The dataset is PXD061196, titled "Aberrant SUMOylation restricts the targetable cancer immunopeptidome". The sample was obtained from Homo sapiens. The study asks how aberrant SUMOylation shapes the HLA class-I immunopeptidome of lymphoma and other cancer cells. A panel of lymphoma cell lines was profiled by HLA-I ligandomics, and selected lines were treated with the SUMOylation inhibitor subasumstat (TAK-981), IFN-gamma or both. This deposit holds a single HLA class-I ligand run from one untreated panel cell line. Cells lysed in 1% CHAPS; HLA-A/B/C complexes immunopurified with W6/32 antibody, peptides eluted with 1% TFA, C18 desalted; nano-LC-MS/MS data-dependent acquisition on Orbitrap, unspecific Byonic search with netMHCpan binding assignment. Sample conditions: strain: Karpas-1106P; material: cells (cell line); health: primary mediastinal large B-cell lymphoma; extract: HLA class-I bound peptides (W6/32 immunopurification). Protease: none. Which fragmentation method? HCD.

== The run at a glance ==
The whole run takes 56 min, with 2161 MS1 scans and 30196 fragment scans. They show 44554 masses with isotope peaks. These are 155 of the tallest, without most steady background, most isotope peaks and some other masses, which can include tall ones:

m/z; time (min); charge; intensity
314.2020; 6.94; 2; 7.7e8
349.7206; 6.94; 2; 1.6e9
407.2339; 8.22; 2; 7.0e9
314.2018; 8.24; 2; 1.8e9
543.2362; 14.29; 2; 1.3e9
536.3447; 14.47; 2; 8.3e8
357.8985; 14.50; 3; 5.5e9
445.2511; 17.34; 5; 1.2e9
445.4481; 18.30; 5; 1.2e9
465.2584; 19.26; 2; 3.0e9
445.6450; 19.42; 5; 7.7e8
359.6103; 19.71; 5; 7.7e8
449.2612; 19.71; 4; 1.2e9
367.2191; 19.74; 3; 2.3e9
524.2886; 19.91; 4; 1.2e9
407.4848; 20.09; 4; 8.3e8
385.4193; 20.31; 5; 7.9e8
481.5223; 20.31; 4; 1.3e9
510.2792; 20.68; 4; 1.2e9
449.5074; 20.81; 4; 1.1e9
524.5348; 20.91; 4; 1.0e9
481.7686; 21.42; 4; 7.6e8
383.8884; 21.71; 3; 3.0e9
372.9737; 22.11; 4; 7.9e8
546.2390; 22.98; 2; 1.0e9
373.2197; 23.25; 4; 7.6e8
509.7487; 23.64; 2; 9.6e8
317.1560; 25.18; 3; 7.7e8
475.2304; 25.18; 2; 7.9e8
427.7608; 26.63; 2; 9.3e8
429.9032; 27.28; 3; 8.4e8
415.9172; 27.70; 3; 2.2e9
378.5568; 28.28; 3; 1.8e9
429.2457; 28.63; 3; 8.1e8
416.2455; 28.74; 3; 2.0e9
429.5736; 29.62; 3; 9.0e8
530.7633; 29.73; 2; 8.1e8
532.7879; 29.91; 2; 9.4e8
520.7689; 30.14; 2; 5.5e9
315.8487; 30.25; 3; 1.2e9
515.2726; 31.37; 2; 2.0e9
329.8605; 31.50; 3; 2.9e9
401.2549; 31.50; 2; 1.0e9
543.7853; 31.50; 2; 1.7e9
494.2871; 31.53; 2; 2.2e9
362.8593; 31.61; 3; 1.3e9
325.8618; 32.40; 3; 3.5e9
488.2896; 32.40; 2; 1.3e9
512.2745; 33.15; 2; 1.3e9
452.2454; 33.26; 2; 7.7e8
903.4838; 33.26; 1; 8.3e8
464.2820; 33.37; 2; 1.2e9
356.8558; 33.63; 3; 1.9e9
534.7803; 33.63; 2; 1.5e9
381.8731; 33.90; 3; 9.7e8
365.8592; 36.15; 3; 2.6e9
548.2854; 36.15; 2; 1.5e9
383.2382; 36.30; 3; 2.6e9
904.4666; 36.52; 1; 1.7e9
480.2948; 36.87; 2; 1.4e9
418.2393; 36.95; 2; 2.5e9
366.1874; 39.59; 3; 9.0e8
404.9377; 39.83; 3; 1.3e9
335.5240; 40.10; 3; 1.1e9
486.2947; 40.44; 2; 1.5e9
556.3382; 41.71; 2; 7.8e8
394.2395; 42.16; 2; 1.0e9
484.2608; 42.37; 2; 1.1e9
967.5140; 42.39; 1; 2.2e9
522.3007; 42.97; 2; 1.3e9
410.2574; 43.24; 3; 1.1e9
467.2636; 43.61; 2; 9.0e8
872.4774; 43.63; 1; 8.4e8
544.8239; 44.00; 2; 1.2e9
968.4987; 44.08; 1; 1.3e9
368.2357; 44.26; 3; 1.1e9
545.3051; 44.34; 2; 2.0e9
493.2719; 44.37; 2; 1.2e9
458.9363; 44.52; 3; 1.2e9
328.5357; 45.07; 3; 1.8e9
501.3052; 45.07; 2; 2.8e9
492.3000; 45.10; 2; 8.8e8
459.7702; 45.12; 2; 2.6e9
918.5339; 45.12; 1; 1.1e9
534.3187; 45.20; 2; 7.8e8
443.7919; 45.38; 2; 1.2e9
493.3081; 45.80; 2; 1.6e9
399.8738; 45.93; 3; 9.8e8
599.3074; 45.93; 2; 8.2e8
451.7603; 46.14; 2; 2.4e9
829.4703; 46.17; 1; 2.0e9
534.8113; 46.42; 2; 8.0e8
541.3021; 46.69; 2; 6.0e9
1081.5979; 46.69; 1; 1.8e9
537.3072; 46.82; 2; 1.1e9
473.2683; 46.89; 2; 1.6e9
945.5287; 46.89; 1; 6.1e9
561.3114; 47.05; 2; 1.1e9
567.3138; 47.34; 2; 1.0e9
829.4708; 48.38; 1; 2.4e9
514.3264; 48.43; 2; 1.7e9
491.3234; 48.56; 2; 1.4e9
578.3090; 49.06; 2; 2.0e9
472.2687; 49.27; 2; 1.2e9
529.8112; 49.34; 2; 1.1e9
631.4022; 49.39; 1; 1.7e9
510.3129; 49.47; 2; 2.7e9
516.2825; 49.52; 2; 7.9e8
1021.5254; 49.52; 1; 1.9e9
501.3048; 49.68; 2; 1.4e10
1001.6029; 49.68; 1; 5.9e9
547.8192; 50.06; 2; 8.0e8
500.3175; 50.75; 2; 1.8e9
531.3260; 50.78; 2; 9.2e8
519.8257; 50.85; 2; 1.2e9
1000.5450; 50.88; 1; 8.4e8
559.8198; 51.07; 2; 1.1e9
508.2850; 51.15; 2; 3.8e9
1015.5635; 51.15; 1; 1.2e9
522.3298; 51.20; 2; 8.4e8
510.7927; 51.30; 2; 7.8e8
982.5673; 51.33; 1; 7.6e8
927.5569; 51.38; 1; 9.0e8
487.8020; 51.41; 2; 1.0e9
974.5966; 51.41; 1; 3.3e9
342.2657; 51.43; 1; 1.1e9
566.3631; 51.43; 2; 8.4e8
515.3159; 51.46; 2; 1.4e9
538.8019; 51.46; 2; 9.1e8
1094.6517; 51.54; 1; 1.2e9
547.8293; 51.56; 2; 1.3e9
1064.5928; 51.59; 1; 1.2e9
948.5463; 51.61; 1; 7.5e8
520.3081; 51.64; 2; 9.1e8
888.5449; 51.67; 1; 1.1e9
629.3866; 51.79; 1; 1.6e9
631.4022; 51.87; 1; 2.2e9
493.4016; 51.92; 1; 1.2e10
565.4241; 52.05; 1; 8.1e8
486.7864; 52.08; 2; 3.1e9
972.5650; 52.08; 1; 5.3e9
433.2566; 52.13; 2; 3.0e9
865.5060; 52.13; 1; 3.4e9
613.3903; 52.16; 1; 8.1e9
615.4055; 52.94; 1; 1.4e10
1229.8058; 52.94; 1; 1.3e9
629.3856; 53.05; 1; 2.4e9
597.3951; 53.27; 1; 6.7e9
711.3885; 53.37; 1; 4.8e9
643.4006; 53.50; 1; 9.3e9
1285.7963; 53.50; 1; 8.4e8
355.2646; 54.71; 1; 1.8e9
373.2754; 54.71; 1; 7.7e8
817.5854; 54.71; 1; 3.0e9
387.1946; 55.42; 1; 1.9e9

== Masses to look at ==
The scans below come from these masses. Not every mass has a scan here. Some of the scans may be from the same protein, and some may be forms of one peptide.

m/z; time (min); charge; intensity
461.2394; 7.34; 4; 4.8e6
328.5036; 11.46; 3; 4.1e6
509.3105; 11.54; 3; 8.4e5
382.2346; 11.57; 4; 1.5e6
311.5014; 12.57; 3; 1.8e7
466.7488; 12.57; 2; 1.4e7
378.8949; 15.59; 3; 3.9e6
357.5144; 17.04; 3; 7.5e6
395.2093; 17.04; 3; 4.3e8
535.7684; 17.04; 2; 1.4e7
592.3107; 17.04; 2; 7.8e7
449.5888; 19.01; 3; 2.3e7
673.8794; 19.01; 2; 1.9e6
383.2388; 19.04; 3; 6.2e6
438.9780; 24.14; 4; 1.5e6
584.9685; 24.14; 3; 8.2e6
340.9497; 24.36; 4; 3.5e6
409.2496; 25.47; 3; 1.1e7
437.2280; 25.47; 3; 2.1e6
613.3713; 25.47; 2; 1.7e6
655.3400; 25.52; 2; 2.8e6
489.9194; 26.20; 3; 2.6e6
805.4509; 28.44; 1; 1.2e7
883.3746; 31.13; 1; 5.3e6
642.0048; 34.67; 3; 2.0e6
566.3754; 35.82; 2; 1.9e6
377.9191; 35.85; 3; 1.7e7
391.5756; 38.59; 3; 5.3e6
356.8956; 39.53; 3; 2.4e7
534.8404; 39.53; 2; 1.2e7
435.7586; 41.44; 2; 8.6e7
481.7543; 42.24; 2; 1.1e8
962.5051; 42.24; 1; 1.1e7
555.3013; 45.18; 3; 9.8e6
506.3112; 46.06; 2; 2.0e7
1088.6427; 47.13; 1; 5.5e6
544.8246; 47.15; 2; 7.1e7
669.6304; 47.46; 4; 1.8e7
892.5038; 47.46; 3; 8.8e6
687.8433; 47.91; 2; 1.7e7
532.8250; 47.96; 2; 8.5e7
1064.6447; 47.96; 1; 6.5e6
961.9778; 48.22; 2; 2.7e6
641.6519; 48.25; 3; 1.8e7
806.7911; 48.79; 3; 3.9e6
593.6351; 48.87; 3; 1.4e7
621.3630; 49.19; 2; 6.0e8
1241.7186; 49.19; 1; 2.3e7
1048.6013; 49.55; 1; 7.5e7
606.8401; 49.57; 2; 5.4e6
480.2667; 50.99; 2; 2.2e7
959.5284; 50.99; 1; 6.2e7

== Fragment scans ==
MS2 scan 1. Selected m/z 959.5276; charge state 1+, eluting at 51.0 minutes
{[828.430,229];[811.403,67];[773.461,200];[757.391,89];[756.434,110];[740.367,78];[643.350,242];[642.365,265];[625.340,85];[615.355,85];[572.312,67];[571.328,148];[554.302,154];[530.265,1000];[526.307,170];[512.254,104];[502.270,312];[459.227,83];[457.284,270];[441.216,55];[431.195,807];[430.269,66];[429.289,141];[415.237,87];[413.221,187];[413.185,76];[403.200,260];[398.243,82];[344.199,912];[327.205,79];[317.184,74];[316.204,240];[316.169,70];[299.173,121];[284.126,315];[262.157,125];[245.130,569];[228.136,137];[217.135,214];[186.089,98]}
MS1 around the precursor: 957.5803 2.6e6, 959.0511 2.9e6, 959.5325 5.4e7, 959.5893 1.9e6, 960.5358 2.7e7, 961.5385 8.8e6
Matches:
1) DAPFVINAI - very strong
Identified fragments:
530.27 → b5
344.20 → internal PFV
431.20 → b4
245.13 → internal PF
284.13 → b3
502.27 → a5
457.28 → internal PFVI
642.37 → internal PFVINA
403.20 → a4
643.35 → b6
828.43 → b8
217.14 → internal PF-CO
773.46 → y7
571.33 → internal PFVIN
228.14 → internal IN
299.17 → y3-H2O
756.43 → y7-NH3
512.25 → b5-H2O
186.09 → internal NA
757.39 → b7
415.24 → internal APFV
615.36 → a6
625.34 → b6-H2O
398.24 → internal VINA
327.21 → internal VIN
740.37 → b7-NH3
413.19 → b4-H2O
317.18 → y3
316.17 → internal APF
811.40 → b8-NH3
430.27 → y4

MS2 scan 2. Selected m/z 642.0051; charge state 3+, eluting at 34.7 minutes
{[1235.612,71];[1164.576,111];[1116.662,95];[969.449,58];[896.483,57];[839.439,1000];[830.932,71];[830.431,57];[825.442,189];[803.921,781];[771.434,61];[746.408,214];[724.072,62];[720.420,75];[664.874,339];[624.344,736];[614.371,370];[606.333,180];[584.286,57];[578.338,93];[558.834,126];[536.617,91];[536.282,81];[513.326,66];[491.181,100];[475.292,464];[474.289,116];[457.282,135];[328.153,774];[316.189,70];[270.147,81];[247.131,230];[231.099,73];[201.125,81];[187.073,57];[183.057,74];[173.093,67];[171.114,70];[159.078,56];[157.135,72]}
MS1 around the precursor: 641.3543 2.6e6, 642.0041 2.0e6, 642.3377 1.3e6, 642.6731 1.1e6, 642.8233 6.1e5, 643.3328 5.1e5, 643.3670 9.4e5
Matches:
1) GEKKAYVRLAPDYDALD - strong
Identified fragments:
839.44 → b15 2+
803.92 → b14 2+
664.87 → b12 2+
247.13 → y2
746.41 → b13 2+
457.28 → internal EKKA
558.83 → b10 2+
491.18 → internal PDYD
1116.66 → b10
830.93 → b15-NH3 2+
830.43 → b15-H2O 2+
187.07 → b2
159.08 → a2

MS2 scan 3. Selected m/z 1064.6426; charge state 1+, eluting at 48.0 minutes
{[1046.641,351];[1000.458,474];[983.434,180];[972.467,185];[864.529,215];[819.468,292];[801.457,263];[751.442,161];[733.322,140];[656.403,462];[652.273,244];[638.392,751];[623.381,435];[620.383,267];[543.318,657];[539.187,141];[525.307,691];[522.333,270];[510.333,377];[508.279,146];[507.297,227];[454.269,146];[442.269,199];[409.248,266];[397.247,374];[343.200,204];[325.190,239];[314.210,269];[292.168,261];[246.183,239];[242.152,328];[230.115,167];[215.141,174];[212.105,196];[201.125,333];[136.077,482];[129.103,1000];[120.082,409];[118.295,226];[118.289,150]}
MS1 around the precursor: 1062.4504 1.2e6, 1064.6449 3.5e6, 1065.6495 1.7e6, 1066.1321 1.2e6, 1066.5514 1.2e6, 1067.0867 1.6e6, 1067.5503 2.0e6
Matches:
1) SLLQTLYKV - very strong
Identified fragments:
638.39 → b6-H2O
525.31 → b5-H2O
543.32 → b5
136.08 → imm(Y)
656.40 → b6
623.38 → y5
1046.64 → p-H2O
201.13 → b2
242.15 → internal LQ
819.47 → b7
522.33 → y4
314.21 → b3
409.25 → y3
801.46 → b7-H2O
292.17 → internal YK
325.19 → internal LQT-H2O
246.18 → y2
864.53 → y7
343.20 → internal LQT
442.27 → b4
212.11 → internal QT-H2O
215.14 → internal TL
230.12 → internal QT
751.44 → y6

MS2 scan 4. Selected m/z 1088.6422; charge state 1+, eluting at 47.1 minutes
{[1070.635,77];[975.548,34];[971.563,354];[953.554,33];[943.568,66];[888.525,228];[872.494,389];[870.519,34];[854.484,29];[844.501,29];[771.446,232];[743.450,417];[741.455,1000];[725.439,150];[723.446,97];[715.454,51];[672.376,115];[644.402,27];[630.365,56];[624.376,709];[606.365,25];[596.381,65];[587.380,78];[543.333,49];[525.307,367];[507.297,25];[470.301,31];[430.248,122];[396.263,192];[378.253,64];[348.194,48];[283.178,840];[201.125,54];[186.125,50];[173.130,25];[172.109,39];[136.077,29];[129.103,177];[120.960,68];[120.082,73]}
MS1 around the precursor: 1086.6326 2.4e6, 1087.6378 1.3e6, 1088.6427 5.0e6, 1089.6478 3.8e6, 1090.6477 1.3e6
Matches:
1) SLFPGKLEVV - very strong
Identified fragments:
741.46 → y7
283.18 → internal PGK
624.38 → internal PGKLEV
743.45 → b7
872.49 → b8
525.31 → internal PGKLE
971.56 → b9
888.53 → y8
396.26 → internal PGKL
725.44 → b7-H2O
430.25 → internal FPGK
723.45 → y7-H2O
587.38 → y5
1070.64 → p-H2O
120.08 → imm(F)
943.57 → a9
630.37 → b6
201.13 → b2
715.45 → a7
186.13 → internal GK
348.19 → b3
870.52 → y8-H2O
953.55 → b9-H2O
470.30 → internal KLEV
844.50 → a8
854.48 → b8-H2O
644.40 → y6
173.13 → a2

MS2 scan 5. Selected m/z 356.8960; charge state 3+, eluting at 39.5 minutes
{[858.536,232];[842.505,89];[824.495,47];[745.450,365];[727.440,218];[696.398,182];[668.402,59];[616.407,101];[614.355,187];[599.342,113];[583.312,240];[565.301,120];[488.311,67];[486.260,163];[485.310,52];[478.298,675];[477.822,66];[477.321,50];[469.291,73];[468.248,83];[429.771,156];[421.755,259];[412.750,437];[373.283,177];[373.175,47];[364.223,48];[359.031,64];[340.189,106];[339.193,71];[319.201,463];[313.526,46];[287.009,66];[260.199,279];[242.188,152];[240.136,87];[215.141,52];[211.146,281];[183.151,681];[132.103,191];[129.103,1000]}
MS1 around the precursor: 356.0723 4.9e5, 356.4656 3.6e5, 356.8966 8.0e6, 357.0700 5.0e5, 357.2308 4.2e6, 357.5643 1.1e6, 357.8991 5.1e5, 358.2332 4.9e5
Matches:
1) LPLEKDLKI - very strong
Identified fragments:
183.15 → a2
478.30 → y8 2+
319.20 → y8 3+
745.45 → y6
211.15 → b2
260.20 → y2
583.31 → internal PLEKD
858.54 → y7
727.44 → y6-H2O
132.10 → y1
696.40 → b6
373.28 → y3
486.26 → internal LEKD
429.77 → y7 2+
242.19 → y2-H2O
340.19 → b6-NH3 2+
616.41 → y5
469.29 → b8 2+
488.31 → y4
668.40 → a6
485.31 → internal KDLK
364.22 → y6-H2O 2+
373.18 → internal EKD

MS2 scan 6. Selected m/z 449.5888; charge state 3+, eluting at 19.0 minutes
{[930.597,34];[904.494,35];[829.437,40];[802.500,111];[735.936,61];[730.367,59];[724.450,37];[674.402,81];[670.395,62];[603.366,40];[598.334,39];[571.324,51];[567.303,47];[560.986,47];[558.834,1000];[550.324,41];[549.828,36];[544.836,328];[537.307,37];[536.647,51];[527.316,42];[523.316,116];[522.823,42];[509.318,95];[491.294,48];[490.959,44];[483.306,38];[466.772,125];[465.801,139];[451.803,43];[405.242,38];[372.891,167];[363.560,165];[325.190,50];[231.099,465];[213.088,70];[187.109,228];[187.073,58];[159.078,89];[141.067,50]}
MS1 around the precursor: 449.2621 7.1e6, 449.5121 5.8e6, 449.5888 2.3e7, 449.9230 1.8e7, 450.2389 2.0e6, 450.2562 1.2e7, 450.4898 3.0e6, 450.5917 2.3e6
Matches:
1) GEKKAYVRLAPD - very strong
Identified fragments:
558.83 → b10 2+
231.10 → y2
466.77 → b8 2+
523.32 → b9 2+
159.08 → a2
213.09 → y2-H2O
670.40 → y6
187.07 → b2
571.32 → y5
550.32 → b10-NH3 2+
549.83 → b10-H2O 2+
904.49 → y8

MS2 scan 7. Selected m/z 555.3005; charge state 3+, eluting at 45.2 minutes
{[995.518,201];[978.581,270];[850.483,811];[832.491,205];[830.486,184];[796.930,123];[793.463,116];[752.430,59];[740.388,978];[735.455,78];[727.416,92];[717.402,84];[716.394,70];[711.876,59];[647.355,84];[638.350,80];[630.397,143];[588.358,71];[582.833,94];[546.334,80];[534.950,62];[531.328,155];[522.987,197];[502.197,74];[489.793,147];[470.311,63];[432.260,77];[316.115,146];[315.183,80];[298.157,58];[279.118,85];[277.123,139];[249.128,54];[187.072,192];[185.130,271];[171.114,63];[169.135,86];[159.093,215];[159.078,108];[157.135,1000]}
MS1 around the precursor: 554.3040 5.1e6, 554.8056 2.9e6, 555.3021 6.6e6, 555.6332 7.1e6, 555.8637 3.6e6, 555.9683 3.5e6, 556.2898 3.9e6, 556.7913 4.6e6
Matches:
1) ALGEEWKGYVVRISG - very strong
Identified fragments:
157.14 → a2
740.39 → y13 2+
850.48 → y8
185.13 → b2
978.58 → y9
159.09 → imm(W)
187.07 → internal GE
531.33 → y5
489.79 → y9 2+
316.12 → internal GEE
630.40 → y6
796.93 → y14 2+
793.46 → y7
159.08 → internal GE-CO
582.83 → y10 2+
647.36 → y11 2+
315.18 → internal WK
638.35 → y11-H2O 2+
432.26 → y4
502.20 → internal GEEW
171.11 → internal LG
711.88 → y12 2+

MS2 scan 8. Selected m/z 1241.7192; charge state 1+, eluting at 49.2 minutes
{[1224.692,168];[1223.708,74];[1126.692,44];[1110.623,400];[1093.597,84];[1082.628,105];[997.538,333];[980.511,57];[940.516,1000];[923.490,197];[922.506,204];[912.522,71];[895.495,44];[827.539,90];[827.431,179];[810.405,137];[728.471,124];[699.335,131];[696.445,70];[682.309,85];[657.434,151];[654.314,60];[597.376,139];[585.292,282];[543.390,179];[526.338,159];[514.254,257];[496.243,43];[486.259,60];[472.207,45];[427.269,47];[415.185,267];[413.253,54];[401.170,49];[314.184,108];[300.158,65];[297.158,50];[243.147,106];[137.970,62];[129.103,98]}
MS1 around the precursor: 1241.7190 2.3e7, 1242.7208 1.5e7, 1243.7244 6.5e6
Matches:
1) DALDVANKIGII - very strong
Identified fragments:
940.52 → b9
1110.62 → b11
997.54 → b10
585.29 → b6
415.19 → b4
514.25 → b5
922.51 → b9-H2O
923.49 → b9-NH3
827.43 → b8
543.39 → y5
1224.69 → p-NH3
657.43 → y6
810.41 → b8-NH3
699.34 → b7
728.47 → y7
314.18 → internal ANK
243.15 → internal NK
1082.63 → a11
827.54 → y8
682.31 → b7-NH3
1093.60 → b11-NH3
1223.71 → p-H2O
912.52 → a9
300.16 → b3
486.26 → a5
980.51 → b10-NH3
413.25 → internal VANK
427.27 → internal ANKI
1126.69 → y11

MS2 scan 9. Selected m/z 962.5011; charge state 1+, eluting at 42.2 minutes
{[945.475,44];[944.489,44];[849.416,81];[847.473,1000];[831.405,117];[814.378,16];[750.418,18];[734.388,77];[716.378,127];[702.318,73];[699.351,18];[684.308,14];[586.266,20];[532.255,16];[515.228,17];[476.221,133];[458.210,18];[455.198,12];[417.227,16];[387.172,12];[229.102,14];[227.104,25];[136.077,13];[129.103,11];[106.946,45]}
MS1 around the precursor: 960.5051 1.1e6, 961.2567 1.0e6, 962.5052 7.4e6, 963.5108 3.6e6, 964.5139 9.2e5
Matches:
1) DPYRALDI - very strong
Identified fragments:
847.47 → y7
716.38 → b6
831.41 → b7
944.49 → p-H2O
945.48 → p-NH3
586.27 → b5-NH3
699.35 → b6-NH3
750.42 → y6
515.23 → b4-NH3
532.26 → b4
814.38 → b7-NH3
417.23 → internal PYR
136.08 → imm(Y)

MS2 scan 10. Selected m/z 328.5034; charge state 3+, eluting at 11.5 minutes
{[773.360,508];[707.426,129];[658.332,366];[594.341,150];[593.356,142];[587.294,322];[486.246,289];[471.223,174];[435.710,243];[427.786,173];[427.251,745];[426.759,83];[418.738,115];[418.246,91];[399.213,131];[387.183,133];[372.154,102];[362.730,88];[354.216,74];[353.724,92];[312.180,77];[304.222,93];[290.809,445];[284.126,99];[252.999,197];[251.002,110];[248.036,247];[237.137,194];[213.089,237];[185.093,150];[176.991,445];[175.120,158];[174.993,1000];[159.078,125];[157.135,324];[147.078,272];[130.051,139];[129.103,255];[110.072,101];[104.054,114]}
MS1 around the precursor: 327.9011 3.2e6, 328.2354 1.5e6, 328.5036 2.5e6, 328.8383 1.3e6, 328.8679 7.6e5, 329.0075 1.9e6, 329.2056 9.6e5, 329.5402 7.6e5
Matches:
1) LPDATSSHR - very strong
Identified fragments:
773.36 → y7
290.81 → y8 3+
658.33 → y6
587.29 → y5
486.25 → y4
435.71 → y8 2+
175.12 → y1
387.18 → y7 2+
399.21 → y3
110.07 → imm(H)
284.13 → internal PDA
312.18 → y2

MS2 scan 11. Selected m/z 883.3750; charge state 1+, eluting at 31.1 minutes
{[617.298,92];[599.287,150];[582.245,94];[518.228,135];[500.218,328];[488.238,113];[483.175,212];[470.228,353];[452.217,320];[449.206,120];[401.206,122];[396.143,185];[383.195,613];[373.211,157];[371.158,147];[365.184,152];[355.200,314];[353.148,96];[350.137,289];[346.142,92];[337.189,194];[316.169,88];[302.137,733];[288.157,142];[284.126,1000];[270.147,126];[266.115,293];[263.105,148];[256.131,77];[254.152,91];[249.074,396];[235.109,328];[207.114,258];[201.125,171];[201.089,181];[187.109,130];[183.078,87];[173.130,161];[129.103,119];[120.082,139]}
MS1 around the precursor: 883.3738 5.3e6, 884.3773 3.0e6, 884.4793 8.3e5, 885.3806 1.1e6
Matches:
1) EATVSFDD - very strong
Identified fragments:
302.14 → b3
383.20 → b4-H2O
249.07 → y2
470.23 → b5-H2O
350.14 → internal SFD
483.18 → y4
396.14 → y3
201.09 → b2
373.21 → a4
288.16 → internal TVS
120.08 → imm(F)
270.15 → internal TVS-H2O
401.21 → b4
449.21 → internal VSFD
488.24 → b5
582.25 → y5
617.30 → b6-H2O

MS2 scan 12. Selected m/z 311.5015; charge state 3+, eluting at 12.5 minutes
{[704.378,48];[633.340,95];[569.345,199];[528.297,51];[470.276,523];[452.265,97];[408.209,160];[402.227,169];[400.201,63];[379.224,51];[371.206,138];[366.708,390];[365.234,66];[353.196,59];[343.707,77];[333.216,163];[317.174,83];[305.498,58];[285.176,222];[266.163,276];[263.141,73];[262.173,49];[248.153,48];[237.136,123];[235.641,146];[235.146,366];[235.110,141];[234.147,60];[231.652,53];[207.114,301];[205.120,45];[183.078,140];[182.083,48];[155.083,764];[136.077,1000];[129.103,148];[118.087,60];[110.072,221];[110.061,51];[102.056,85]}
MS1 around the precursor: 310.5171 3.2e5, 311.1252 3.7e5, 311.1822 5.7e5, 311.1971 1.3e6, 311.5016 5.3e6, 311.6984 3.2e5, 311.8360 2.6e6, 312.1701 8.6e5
Matches:
1) EAYVHKSV - very strong
Identified fragments:
136.08 → imm(Y)
470.28 → y4
366.71 → y6 2+
235.15 → internal YV-CO
207.11 → internal AY-CO
266.16 → internal HK
285.18 → y5 2+
110.07 → imm(H)
569.35 → y5
402.23 → y7 2+
333.22 → y3
408.21 → b7 2+
235.64 → y4 2+
235.11 → internal AY
183.08 → b2-H2O
237.14 → internal VH
452.27 → y4-H2O
102.06 → a1
263.14 → internal YV
365.23 → internal VHK
400.20 → internal YVH
118.09 → y1
353.20 → internal HKS
305.50 → p-H2O 3+
528.30 → internal YVHK
205.12 → y2

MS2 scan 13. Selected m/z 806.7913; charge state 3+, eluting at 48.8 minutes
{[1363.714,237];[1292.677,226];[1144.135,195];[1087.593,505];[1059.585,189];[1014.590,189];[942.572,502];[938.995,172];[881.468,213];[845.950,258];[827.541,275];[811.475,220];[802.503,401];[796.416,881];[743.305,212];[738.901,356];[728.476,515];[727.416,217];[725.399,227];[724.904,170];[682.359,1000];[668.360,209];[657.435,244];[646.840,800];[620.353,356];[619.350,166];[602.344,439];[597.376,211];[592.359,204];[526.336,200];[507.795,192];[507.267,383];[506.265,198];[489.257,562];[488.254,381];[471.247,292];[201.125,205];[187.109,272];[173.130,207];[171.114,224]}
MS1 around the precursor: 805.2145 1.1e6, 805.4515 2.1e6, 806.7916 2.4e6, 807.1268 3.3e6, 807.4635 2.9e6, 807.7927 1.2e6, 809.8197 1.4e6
Compared with scan 8, this peptide measures about 1176.64 Da heavier. Recurring here: scan 8's y6, y7 and y8.
Matches:
1) KAYVRLAPDYDALDVANKIGII - strong
Identified fragments:
682.36 → b12 2+
796.42 → b14 2+
646.84 → b11 2+
728.48 → y7
1087.59 → b20 2+
942.57 → y9
802.50 → b7
738.90 → b13 2+
827.54 → y8
845.95 → b15 2+
657.44 → y6
1363.71 → b12
1292.68 → b11
171.11 → internal VA
881.47 → b16 2+
1144.14 → b21 2+
507.80 → b9 2+
1014.59 → b9

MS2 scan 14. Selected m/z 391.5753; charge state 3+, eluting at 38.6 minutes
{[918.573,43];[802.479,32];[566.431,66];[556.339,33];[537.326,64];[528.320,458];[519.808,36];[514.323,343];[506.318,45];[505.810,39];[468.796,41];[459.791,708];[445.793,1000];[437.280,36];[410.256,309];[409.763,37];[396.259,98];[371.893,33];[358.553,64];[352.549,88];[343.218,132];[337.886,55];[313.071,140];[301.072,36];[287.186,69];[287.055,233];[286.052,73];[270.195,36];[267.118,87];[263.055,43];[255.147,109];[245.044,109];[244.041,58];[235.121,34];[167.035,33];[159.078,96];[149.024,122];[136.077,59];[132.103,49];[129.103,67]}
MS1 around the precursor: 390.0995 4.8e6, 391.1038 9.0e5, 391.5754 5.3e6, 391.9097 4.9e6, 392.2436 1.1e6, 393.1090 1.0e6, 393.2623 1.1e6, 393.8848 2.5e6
Matches:
1) RLFRVFVHV - very strong
Identified fragments:
459.79 → b7 2+
528.32 → b8 2+
410.26 → b6 2+
255.15 → y2
287.19 → b4 2+
918.57 → b7
519.81 → b8-NH3 2+
270.20 → b2
556.34 → b4-NH3
802.48 → b6-NH3

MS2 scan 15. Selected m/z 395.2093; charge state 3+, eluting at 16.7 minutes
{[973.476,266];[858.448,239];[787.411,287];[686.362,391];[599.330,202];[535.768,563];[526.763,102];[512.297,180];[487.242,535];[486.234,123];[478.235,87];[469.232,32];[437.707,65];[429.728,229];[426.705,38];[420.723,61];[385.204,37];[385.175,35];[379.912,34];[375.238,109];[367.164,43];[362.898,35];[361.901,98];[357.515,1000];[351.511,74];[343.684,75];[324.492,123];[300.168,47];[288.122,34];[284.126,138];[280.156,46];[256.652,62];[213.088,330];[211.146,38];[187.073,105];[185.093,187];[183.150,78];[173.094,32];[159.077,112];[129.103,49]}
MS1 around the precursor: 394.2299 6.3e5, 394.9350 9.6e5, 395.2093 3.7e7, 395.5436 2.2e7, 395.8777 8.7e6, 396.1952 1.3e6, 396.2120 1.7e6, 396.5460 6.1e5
Relative to scan 10, this peptide measures about 200.12 Da heavier. Moved by the same mass: that scan's y1 to 375.24 (y3 here), y2 to 512.30 (y4 here), y3 to 599.33 (y5 here), y4 to 686.36 (y6 here), y5 to 787.41 (y7 here).
Matches:
1) LPDATSSHRTV - very strong
Identified fragments:
357.52 → y10 3+
535.77 → y10 2+
487.24 → y9 2+
686.36 → y6
213.09 → internal PD
787.41 → y7
973.48 → y9
858.45 → y8
429.73 → y8 2+
599.33 → y5
185.09 → internal PD-CO
512.30 → y4
284.13 → internal PDA
159.08 → internal DA-CO
375.24 → y3
187.07 → internal DA
526.76 → y10-H2O 2+
478.24 → y9-H2O 2+
183.15 → a2
343.68 → y6 2+
256.65 → y4 2+
420.72 → y8-H2O 2+
300.17 → y5 2+
211.15 → b2
385.20 → y7-H2O 2+
385.18 → internal PDAT
288.12 → internal DAT
173.09 → internal AT

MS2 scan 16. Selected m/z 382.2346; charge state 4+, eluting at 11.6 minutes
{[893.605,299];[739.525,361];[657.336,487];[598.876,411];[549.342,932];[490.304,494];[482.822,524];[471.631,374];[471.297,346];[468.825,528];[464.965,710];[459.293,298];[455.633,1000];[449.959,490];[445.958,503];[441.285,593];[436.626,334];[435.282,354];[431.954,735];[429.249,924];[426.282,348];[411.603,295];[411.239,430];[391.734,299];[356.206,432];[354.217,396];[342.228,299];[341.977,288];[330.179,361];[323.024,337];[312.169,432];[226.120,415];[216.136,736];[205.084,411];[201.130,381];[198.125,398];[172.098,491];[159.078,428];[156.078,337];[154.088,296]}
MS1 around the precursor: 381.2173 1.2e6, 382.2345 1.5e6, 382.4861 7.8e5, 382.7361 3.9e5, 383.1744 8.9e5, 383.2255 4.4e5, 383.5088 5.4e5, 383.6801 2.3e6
Matches:
1) GGSKVPQKKVKLAAD - very strong
Identified fragments:
549.34 → y10 2+
429.25 → b5
464.97 → b14 3+
441.29 → b13 3+
490.30 → y14 3+
312.17 → b4-H2O
411.24 → b5-H2O
598.88 → y11 2+
205.08 → y2
354.22 → internal PQK
471.63 → y13 3+ M+1
330.18 → b4
471.30 → y13 3+
391.73 → b8 2+

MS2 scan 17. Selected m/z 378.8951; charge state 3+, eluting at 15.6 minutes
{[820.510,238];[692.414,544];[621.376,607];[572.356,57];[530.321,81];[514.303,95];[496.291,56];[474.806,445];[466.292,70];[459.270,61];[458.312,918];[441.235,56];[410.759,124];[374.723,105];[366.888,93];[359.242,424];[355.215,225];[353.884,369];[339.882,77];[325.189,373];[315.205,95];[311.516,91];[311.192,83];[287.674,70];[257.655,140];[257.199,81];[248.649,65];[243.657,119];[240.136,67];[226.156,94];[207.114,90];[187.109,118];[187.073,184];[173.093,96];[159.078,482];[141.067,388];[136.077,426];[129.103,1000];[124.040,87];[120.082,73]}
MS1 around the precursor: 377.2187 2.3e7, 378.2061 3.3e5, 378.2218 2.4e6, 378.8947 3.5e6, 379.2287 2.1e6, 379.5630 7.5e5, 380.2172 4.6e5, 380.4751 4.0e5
Relative to scan 6, this peptide measures about 212.08 Da lighter. The peaks in common include scan 6's b2. Shifted by that mass: that scan's y5 to 359.24 (y3 here), y6 to 458.31 (y4 here), y8 to 692.41 (y6 here).
Matches:
1) GEKKAYVRLA - very strong
Identified fragments:
458.31 → y4
621.38 → y5
692.41 → y6
159.08 → a2
474.81 → y8 2+
136.08 → imm(Y)
359.24 → y3
820.51 → y7
187.07 → b2
257.66 → b5 2+
410.76 → y7 2+
514.30 → b5
311.19 → y5 2+
530.32 → y9-H2O 2+
257.20 → internal KK
466.29 → y8-NH3 2+
248.65 → b5-H2O 2+
496.29 → b5-H2O

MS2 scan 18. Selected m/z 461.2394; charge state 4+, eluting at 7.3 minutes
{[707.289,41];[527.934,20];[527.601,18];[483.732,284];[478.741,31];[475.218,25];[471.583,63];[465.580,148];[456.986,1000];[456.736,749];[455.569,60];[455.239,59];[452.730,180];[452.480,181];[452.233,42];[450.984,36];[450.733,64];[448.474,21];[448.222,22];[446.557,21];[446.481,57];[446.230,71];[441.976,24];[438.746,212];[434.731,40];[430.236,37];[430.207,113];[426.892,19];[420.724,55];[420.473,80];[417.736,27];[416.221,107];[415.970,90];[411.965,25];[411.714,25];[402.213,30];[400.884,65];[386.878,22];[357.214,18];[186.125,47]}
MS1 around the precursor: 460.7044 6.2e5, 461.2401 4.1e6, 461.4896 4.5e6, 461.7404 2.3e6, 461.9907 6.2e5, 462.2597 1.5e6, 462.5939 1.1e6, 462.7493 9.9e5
Matches:
1) SRGEHRQDRRERPY - weak
Identified fragments:
456.99 → p-NH3 4+
456.74 → p-H2O 4+
483.73 → b8 2+
438.75 → y6 2+
430.21 → b4
471.58 → y10 3+
430.24 → y6-NH3 2+
402.21 → a4
475.22 → b8-NH3 2+
426.89 → b10 3+

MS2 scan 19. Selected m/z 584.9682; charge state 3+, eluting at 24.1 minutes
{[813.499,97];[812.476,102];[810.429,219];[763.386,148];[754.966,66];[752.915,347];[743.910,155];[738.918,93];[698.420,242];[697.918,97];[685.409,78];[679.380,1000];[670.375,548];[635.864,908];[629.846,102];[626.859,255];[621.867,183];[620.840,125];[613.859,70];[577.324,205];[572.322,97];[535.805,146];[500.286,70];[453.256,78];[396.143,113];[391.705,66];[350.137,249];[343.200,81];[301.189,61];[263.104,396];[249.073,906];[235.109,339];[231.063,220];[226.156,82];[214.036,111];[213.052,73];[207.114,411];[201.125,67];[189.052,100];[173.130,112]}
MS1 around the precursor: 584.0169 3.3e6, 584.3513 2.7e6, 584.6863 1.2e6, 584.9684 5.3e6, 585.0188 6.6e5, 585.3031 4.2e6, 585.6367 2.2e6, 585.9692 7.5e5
Matches:
1) RETGKLKGEATVSFDD - very strong
Identified fragments:
679.38 → b13 2+
635.86 → b12 2+
249.07 → y2
670.38 → b13-H2O 2+
207.11 → internal SF-CO
263.10 → internal FD
752.92 → b14 2+
235.11 → internal SF
626.86 → b12-H2O 2+
350.14 → internal SFD
231.06 → y2-H2O
810.43 → b15 2+
577.32 → b11-H2O 2+
743.91 → b14-H2O 2+
535.81 → b10 2+
396.14 → y3
173.13 → internal TV-CO
572.32 → b5
813.50 → b7
685.41 → b6
500.29 → b9 2+
201.13 → internal TV

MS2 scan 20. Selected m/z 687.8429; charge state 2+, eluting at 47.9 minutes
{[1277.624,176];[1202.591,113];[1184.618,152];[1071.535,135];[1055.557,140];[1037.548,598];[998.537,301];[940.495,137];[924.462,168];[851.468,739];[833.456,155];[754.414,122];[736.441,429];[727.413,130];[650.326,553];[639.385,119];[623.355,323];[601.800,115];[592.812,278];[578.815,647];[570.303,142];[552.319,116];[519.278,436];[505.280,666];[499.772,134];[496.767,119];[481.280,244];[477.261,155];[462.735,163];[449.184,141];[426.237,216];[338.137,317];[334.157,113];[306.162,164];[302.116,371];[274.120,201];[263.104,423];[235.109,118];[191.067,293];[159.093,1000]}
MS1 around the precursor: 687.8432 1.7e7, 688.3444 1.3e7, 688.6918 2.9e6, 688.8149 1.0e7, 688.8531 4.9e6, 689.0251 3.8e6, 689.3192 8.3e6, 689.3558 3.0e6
Matches:
1) PPSAKAAIDWFDG - very strong
Identified fragments:
159.09 → imm(W)
851.47 → b9
1037.55 → b10
650.33 → b12 2+
519.28 → b10 2+
736.44 → b8
263.10 → internal FD
302.12 → internal DW
623.36 → b7
338.14 → y3
191.07 → y2
592.81 → b11 2+
481.28 → b5
426.24 → b9 2+
274.12 → internal DW-CO
1277.62 → y12
306.16 → internal WF-CO
833.46 → b9-H2O
1184.62 → b11
449.18 → internal DWF
235.11 → internal FD-CO
552.32 → b6
334.16 → internal WF

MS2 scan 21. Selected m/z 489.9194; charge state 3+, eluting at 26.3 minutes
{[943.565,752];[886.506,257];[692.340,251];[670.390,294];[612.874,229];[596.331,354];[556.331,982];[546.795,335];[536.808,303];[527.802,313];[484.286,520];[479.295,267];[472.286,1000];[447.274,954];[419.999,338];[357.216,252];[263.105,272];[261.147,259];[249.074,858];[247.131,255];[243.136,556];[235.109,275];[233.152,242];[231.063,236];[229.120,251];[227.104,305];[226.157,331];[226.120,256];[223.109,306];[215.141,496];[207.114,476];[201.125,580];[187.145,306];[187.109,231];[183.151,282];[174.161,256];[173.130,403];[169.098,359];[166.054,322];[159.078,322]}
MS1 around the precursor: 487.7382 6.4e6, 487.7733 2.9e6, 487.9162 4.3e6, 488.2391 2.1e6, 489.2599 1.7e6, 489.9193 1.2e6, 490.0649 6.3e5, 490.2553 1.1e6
Matches:
1) TGKLKGEATVSFDD - strong
Identified fragments:
249.07 → y2
484.29 → b10-H2O 2+
159.08 → b2
527.80 → b11-H2O 2+
536.81 → b11 2+
886.51 → b9
231.06 → y2-H2O

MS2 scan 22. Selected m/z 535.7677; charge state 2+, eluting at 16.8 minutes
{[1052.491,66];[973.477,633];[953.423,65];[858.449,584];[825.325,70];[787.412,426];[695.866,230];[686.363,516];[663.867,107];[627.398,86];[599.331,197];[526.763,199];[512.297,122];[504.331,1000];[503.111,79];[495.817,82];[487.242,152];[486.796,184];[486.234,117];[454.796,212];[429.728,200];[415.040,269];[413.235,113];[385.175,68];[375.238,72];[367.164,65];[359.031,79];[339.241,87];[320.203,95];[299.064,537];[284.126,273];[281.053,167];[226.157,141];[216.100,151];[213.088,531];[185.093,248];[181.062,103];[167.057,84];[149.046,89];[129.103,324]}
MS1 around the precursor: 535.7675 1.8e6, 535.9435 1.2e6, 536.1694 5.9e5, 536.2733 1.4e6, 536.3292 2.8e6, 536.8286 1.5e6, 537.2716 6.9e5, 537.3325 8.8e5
Compared with scan 15, this peptide measures about 113.09 Da lighter. The peaks in common include scan 15's y4, y5, y6, y7, y8, y8 2+, y9 and y9 2+.
Matches:
1) PDATSSHRTV - very strong
Identified fragments:
973.48 → y9
858.45 → y8
213.09 → b2
686.36 → y6
787.41 → y7
284.13 → b3
185.09 → a2
429.73 → y8 2+
526.76 → p-H2O 2+
599.33 → y5
487.24 → y9 2+
512.30 → y4
375.24 → y3
385.18 → b4
367.16 → b4-H2O

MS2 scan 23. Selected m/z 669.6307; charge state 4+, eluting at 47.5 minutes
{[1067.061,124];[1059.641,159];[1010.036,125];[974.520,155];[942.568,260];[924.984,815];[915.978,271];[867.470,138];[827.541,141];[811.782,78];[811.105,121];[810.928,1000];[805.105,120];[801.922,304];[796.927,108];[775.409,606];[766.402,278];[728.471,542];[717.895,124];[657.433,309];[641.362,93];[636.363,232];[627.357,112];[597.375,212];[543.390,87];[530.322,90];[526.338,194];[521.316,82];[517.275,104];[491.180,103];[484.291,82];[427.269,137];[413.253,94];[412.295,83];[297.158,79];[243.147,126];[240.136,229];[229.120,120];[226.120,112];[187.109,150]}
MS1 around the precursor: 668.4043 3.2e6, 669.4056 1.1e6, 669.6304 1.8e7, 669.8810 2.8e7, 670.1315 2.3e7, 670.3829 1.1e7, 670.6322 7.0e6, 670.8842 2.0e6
Relative to scan 13, this peptide measures about 257.14 Da heavier. Shared peaks include that scan's y6, y7, y8 and y9. Shifted by that mass, divided by the ion's charge: that scan's b7 to 1059.64 (b9 here), b9 2+ to 636.36 (b11 2+ here), b11 2+ to 775.41 (b13 2+ here), b12 2+ to 810.93 (b14 2+ here), b13 2+ to 867.47 (b15 2+ here).
Matches:
1) EKKAYVRLAPDYDALDVANKIGII - strong
Identified fragments:
810.93 → b14 2+
924.98 → b16 2+
775.41 → b13 2+
728.47 → y7
657.43 → y6
801.92 → b14-H2O 2+
766.40 → b13-H2O 2+
915.98 → b16-H2O 2+
942.57 → y9
636.36 → b11 2+
240.14 → b2-H2O
1059.64 → b9
974.52 → b17 2+
827.54 → y8
867.47 → b15 2+
427.27 → internal ANKI
243.15 → internal NK
1010.04 → b18 2+
717.90 → b12 2+
1067.06 → b19 2+
811.11 → b22 3+
229.12 → internal LD
627.36 → b11-H2O 2+
517.28 → b13 3+
491.18 → internal PDYD
413.25 → internal VANK
530.32 → b9 2+
543.39 → y5
412.30 → internal KIGI
521.32 → b9-H2O 2+

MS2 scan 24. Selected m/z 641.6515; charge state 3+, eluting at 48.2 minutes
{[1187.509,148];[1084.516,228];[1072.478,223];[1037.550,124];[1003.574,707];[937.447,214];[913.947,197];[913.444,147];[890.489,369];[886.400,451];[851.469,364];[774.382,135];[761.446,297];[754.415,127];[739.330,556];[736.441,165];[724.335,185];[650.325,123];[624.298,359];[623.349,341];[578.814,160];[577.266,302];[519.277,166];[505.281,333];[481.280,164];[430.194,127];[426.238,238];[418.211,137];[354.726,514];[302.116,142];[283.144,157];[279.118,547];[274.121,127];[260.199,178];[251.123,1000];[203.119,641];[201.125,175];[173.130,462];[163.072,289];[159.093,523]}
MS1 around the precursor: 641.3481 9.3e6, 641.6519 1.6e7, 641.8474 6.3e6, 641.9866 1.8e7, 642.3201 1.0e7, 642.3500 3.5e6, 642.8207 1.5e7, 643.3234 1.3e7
Relative to scan 20, this peptide measures about 548.26 Da heavier. Shared peaks include scan 20's b5, b7, b8, b9, b9 2+, b10, b10 2+ and b12 2+. Moved by the same mass: that scan's y2 to 739.33 (y7 here), y3 to 886.40 (y8 here).
Matches:
1) PPSAKAAIDWFDGKEFSG - very strong
Identified fragments:
739.33 → y7
159.09 → imm(W)
886.40 → y8
851.47 → b9
624.30 → y6
623.35 → b7
163.07 → y2
426.24 → b9 2+
1072.48 → y9
913.95 → y17 2+ M+1
519.28 → b10 2+
736.44 → b8
481.28 → b5
1187.51 → y10
913.44 → y17 2+
430.19 → internal DGKE
1037.55 → b10
650.33 → b12 2+

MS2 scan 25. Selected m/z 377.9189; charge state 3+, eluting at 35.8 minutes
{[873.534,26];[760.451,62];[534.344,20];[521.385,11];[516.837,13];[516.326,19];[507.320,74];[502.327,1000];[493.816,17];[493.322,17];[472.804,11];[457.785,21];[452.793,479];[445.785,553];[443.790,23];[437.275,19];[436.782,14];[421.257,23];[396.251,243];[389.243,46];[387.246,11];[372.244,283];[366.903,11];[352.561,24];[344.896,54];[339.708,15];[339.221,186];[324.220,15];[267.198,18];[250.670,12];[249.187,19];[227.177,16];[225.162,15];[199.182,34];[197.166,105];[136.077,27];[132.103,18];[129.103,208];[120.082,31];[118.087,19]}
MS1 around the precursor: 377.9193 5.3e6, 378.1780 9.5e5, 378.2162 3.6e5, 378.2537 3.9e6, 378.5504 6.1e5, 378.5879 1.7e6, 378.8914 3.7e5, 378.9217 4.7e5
Matches:
1) KILSRLFRV - very strong
Identified fragments:
502.33 → y8 2+
445.79 → y7 2+
372.24 → p-NH3 3+
760.45 → y6-NH3
389.24 → y6 2+
199.18 → internal IL-CO
120.08 → imm(F)
873.53 → y7-NH3
421.26 → y3
534.34 → y4
118.09 → y1
437.28 → y7-NH3 2+
493.32 → y8-H2O 2+
493.82 → y8-NH3 2+
227.18 → internal IL
225.16 → b2-NH3
436.78 → y7-H2O 2+

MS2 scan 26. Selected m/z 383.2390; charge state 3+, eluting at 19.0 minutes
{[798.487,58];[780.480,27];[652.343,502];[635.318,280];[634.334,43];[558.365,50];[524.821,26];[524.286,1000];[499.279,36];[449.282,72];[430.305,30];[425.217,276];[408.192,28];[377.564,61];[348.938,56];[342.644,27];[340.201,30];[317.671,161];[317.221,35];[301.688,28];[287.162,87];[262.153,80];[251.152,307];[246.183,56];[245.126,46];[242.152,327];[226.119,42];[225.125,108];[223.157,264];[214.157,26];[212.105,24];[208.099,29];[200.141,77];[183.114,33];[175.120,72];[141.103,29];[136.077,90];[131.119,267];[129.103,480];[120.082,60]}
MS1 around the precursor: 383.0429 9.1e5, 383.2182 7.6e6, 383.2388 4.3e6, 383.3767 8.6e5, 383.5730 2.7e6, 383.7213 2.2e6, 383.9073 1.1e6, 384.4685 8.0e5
Matches:
1) HLPNKGALAKV - very strong
Identified fragments:
251.15 → b2
223.16 → a2
287.16 → b5-NH3 2+
449.28 → y9 2+
377.56 → p-NH3 3+
246.18 → y2
558.37 → y6
317.22 → y3
430.31 → y4

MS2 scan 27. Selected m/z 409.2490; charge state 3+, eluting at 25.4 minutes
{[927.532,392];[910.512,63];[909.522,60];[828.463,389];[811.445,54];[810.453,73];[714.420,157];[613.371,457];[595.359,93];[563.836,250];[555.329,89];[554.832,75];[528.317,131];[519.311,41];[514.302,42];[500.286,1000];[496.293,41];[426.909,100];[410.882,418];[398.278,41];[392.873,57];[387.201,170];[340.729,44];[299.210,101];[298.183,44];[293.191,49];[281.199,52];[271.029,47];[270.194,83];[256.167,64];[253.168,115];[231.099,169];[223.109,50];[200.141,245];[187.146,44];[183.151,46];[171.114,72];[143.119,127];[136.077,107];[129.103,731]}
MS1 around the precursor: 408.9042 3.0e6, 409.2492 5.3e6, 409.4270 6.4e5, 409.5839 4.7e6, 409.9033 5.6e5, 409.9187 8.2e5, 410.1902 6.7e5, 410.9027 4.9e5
Matches:
1) VAKVNTLIRPD - very strong
Identified fragments:
500.29 → y4
613.37 → b6
927.53 → y8
828.46 → y7
563.84 → y10 2+
200.14 → internal AK
387.20 → y3
231.10 → y2
714.42 → y6
528.32 → y9 2+
143.12 → a2
299.21 → b3
595.36 → b6-H2O
555.33 → y10-NH3 2+
270.19 → internal IR
554.83 → y10-H2O 2+
810.45 → y7-H2O
171.11 → b2
910.51 → y8-NH3
909.52 → y8-H2O
281.20 → b3-H2O
298.18 → b6-H2O 2+
519.31 → y9-H2O 2+
398.28 → b4

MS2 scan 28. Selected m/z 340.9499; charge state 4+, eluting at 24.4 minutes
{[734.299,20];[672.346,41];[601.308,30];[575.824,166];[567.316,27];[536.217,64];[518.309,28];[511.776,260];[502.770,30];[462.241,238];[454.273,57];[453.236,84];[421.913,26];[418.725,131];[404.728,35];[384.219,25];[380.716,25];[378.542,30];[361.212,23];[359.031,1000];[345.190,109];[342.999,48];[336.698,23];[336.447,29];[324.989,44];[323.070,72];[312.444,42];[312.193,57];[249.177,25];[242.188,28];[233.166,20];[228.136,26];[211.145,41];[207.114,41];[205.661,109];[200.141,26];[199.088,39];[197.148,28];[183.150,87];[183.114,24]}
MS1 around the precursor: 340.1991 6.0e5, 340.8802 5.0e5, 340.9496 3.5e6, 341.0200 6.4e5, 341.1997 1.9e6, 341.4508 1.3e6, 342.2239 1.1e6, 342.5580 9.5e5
Matches:
1) PIKVSFATRRAD - very strong
Identified fragments:
511.78 → y9 2+
462.24 → y8 2+
575.82 → y10 2+
418.73 → y7 2+
345.19 → y6 2+
183.15 → a2
453.24 → y8-H2O 2+
211.15 → b2
672.35 → y6-NH3
502.77 → y9-H2O 2+
601.31 → y5-NH3
336.45 → p-H2O 4+
242.19 → internal IK
567.32 → y10-NH3 2+
421.91 → y11 3+
384.22 → y10 3+
336.70 → p-H2O 4+ M+1

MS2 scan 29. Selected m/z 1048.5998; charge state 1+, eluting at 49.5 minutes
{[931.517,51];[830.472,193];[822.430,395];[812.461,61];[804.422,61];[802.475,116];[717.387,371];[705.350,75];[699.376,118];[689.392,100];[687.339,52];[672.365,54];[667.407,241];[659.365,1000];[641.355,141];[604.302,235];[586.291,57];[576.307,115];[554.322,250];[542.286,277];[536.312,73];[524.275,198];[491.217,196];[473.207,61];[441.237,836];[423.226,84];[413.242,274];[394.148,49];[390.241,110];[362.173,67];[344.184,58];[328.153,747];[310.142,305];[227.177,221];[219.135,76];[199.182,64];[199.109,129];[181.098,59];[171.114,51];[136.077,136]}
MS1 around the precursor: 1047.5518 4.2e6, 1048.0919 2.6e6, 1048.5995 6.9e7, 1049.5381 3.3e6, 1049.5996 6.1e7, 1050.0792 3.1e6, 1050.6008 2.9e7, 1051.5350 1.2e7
Matches:
1) PTEILYLTV - strong
Identified fragments:
441.24 → b4
328.15 → b3
717.39 → b6
413.24 → a4
554.32 → b5
227.18 → internal IL
830.47 → b7
136.08 → imm(Y)
199.11 → b2
699.38 → b6-H2O
802.48 → a7
390.24 → internal ILY
689.39 → a6
423.23 → b4-H2O
219.14 → y2
536.31 → b5-H2O
199.18 → internal IL-CO
812.46 → b7-H2O
344.18 → internal TEI
171.11 → a2
931.52 → b8

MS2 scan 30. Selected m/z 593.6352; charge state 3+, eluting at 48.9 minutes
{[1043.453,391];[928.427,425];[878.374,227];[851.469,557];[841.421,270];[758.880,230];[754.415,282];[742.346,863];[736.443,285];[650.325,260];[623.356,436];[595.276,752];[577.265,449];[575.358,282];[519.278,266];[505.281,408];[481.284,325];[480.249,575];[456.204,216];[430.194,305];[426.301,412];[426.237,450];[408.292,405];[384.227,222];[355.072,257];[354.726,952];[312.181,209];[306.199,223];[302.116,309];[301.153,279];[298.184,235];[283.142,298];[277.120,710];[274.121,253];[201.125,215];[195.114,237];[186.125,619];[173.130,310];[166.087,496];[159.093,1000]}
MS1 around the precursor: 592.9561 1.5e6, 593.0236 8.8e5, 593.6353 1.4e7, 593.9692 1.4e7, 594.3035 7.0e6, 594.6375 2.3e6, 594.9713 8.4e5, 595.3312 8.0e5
Against scan 24, the neutral mass is about 144.05 Da lighter. Recurring here: that scan's b5, b7, b8, b9, b9 2+, b10 2+ and b12 2+. Moved by the same mass: scan 24's y6 to 480.25 (y4 here), y7 to 595.28 (y5 here), y8 to 742.35 (y6 here), y9 to 928.43 (y7 here), y10 to 1043.45 (y8 here).
Matches:
1) PPSAKAAIDWFDGKEF - very strong
Identified fragments:
159.09 → imm(W)
742.35 → y6
595.28 → y5
277.12 → y2-H2O
186.13 → internal GK
480.25 → y4
851.47 → b9
166.09 → y1
426.24 → b9 2+
577.27 → y5-H2O
623.36 → b7
928.43 → y7
1043.45 → y8
481.28 → b5
302.12 → internal DW
430.19 → internal DGKE
736.44 → b8
301.15 → internal DGK
841.42 → y15 2+
519.28 → b10 2+
650.33 → b12 2+
274.12 → internal DW-CO
195.11 → b2
384.23 → internal PSAK
456.20 → y7-NH3 2+
312.18 → b7 2+

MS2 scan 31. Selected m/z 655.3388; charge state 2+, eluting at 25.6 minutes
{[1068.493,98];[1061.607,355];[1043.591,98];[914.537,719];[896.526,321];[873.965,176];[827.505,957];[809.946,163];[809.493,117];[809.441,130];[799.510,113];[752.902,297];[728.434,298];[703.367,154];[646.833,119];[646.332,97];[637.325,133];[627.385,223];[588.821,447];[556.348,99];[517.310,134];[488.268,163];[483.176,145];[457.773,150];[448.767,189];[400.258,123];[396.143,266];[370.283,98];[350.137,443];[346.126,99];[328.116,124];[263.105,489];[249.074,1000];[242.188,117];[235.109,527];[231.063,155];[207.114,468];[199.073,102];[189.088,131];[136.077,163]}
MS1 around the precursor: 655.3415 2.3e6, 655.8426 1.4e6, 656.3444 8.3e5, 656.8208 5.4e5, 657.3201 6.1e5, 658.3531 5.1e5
Relative to scan 21, the neutral mass is about 158.07 Da lighter. Recurring here: scan 21's y2. Moved by the same mass, divided by the ion's charge: scan 21's b9 to 728.43 (b7 here), b11 2+ to 457.77 (b9 2+ here).
Matches:
1) KLKGEATVSFDD - very strong
Identified fragments:
249.07 → y2
827.51 → b8
914.54 → b9
235.11 → internal SF
263.11 → internal FD
207.11 → internal SF-CO
588.82 → b11 2+
350.14 → internal SFD
1061.61 → b10
896.53 → b9-H2O
728.43 → b7
396.14 → y3
627.39 → b6
448.77 → b9-H2O 2+
231.06 → y2-H2O
457.77 → b9 2+
483.18 → y4
646.83 → p-NH3 2+
242.19 → b2
809.49 → b8-H2O
799.51 → a8
556.35 → b5
1068.49 → y10
370.28 → b3
1043.59 → b10-H2O
646.33 → p-H2O 2+

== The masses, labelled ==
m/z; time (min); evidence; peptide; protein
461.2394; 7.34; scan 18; SRGEHRQDRRERPY (uncertain); FUS, if the peptide is right
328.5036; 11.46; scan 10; LPDATSSHR; HCFC1
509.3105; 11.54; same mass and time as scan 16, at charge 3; GGSKVPQKKVKLAAD; NPM1
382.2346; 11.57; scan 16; GGSKVPQKKVKLAAD; NPM1
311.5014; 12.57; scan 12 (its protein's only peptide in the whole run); EAYVHKSV; MAGOHB (or a close relative) (rests on one peptide)
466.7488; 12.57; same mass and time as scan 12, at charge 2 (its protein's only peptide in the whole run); EAYVHKSV; MAGOHB (or a close relative) (rests on one peptide)
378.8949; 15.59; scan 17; GEKKAYVRLA; RPL23A
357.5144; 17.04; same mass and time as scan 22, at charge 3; PDATSSHRTV; HCFC1
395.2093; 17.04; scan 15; LPDATSSHRTV; HCFC1
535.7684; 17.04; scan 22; PDATSSHRTV; HCFC1
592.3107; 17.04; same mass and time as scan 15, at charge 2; LPDATSSHRTV; HCFC1
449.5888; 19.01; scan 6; GEKKAYVRLAPD; RPL23A
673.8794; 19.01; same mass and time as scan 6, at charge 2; GEKKAYVRLAPD; RPL23A
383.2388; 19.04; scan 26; HLPNKGALAKV; PHF19
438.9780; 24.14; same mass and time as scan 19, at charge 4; RETGKLKGEATVSFDD; FUS
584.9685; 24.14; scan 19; RETGKLKGEATVSFDD; FUS
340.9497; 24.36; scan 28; PIKVSFATRRAD; FUS
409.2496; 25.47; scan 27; VAKVNTLIRPD; RPL23A
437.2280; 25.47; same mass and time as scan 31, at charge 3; KLKGEATVSFDD; FUS
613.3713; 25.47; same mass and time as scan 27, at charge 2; VAKVNTLIRPD; RPL23A
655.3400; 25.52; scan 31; KLKGEATVSFDD; FUS
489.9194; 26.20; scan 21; TGKLKGEATVSFDD; FUS
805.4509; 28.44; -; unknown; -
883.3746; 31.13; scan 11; EATVSFDD; FUS (or a close relative)
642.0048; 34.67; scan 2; GEKKAYVRLAPDYDALD; RPL23A
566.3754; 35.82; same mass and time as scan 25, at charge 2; KILSRLFRV; MOB3A
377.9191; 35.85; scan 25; KILSRLFRV; MOB3A
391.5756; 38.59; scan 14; RLFRVFVHV; MOB3A (or a close relative)
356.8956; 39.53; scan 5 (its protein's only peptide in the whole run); LPLEKDLKI; DYSF (rests on one peptide)
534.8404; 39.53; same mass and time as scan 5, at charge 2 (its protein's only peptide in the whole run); LPLEKDLKI; DYSF (rests on one peptide)
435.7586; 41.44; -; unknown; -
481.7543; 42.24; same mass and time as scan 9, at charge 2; DPYRALDI; AP3D1
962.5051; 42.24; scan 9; DPYRALDI; AP3D1
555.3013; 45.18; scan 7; ALGEEWKGYVVRISG; RPS6
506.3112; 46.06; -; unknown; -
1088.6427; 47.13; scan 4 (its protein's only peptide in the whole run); SLFPGKLEVV; FLII (rests on one peptide)
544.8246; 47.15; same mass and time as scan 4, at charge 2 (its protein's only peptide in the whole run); SLFPGKLEVV; FLII (rests on one peptide)
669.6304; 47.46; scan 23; EKKAYVRLAPDYDALDVANKIGII; RPL23A
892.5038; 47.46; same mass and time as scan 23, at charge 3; EKKAYVRLAPDYDALDVANKIGII; RPL23A
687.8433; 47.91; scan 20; PPSAKAAIDWFDG; FUS (or a close relative)
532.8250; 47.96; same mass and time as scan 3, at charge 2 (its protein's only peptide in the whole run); SLLQTLYKV; RANGAP1 (rests on one peptide)
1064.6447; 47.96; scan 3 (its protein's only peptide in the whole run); SLLQTLYKV; RANGAP1 (rests on one peptide)
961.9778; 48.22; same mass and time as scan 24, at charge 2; PPSAKAAIDWFDGKEFSG; FUS
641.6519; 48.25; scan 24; PPSAKAAIDWFDGKEFSG; FUS
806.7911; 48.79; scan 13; KAYVRLAPDYDALDVANKIGII; RPL23A
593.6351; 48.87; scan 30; PPSAKAAIDWFDGKEF; FUS (or a close relative)
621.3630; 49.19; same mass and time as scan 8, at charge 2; DALDVANKIGII; RPL23A
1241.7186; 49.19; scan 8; DALDVANKIGII; RPL23A
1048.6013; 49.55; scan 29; PTEILYLTV; -
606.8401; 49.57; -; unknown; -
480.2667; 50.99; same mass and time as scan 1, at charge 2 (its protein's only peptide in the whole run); DAPFVINAI; TMEM231 (rests on one peptide)
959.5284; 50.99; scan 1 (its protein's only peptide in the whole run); DAPFVINAI; TMEM231 (rests on one peptide)

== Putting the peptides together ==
- Scans 2, 6, 8, 13, 17, 23 and 27: 7 peptides of Large ribosomal subunit protein uL23 (RPL23A, P62750). These scans cover residues 121-156 of its 156 residues.
- Scans 10, 15 and 22: 3 peptides of Host cell factor 1 (HCFC1, P51610). These scans cover residues 1377-1387 of its 2035 residues.
- Scans 11, 19, 20, 21, 24, 28, 30 and 31: 8 peptides of RNA-binding protein FUS (FUS, P35637). These scans cover residues 328-361 and 363-374 of its 526 residues. 3 of the peptides could also come from a close relative. Scan 18 may belong here too.
- Scans 14 and 25: 2 peptides of MOB kinase activator 3A (MOB3A, Q96BX8). These scans cover residues 154-166 of its 217 residues. 1 of the peptides could also come from a close relative.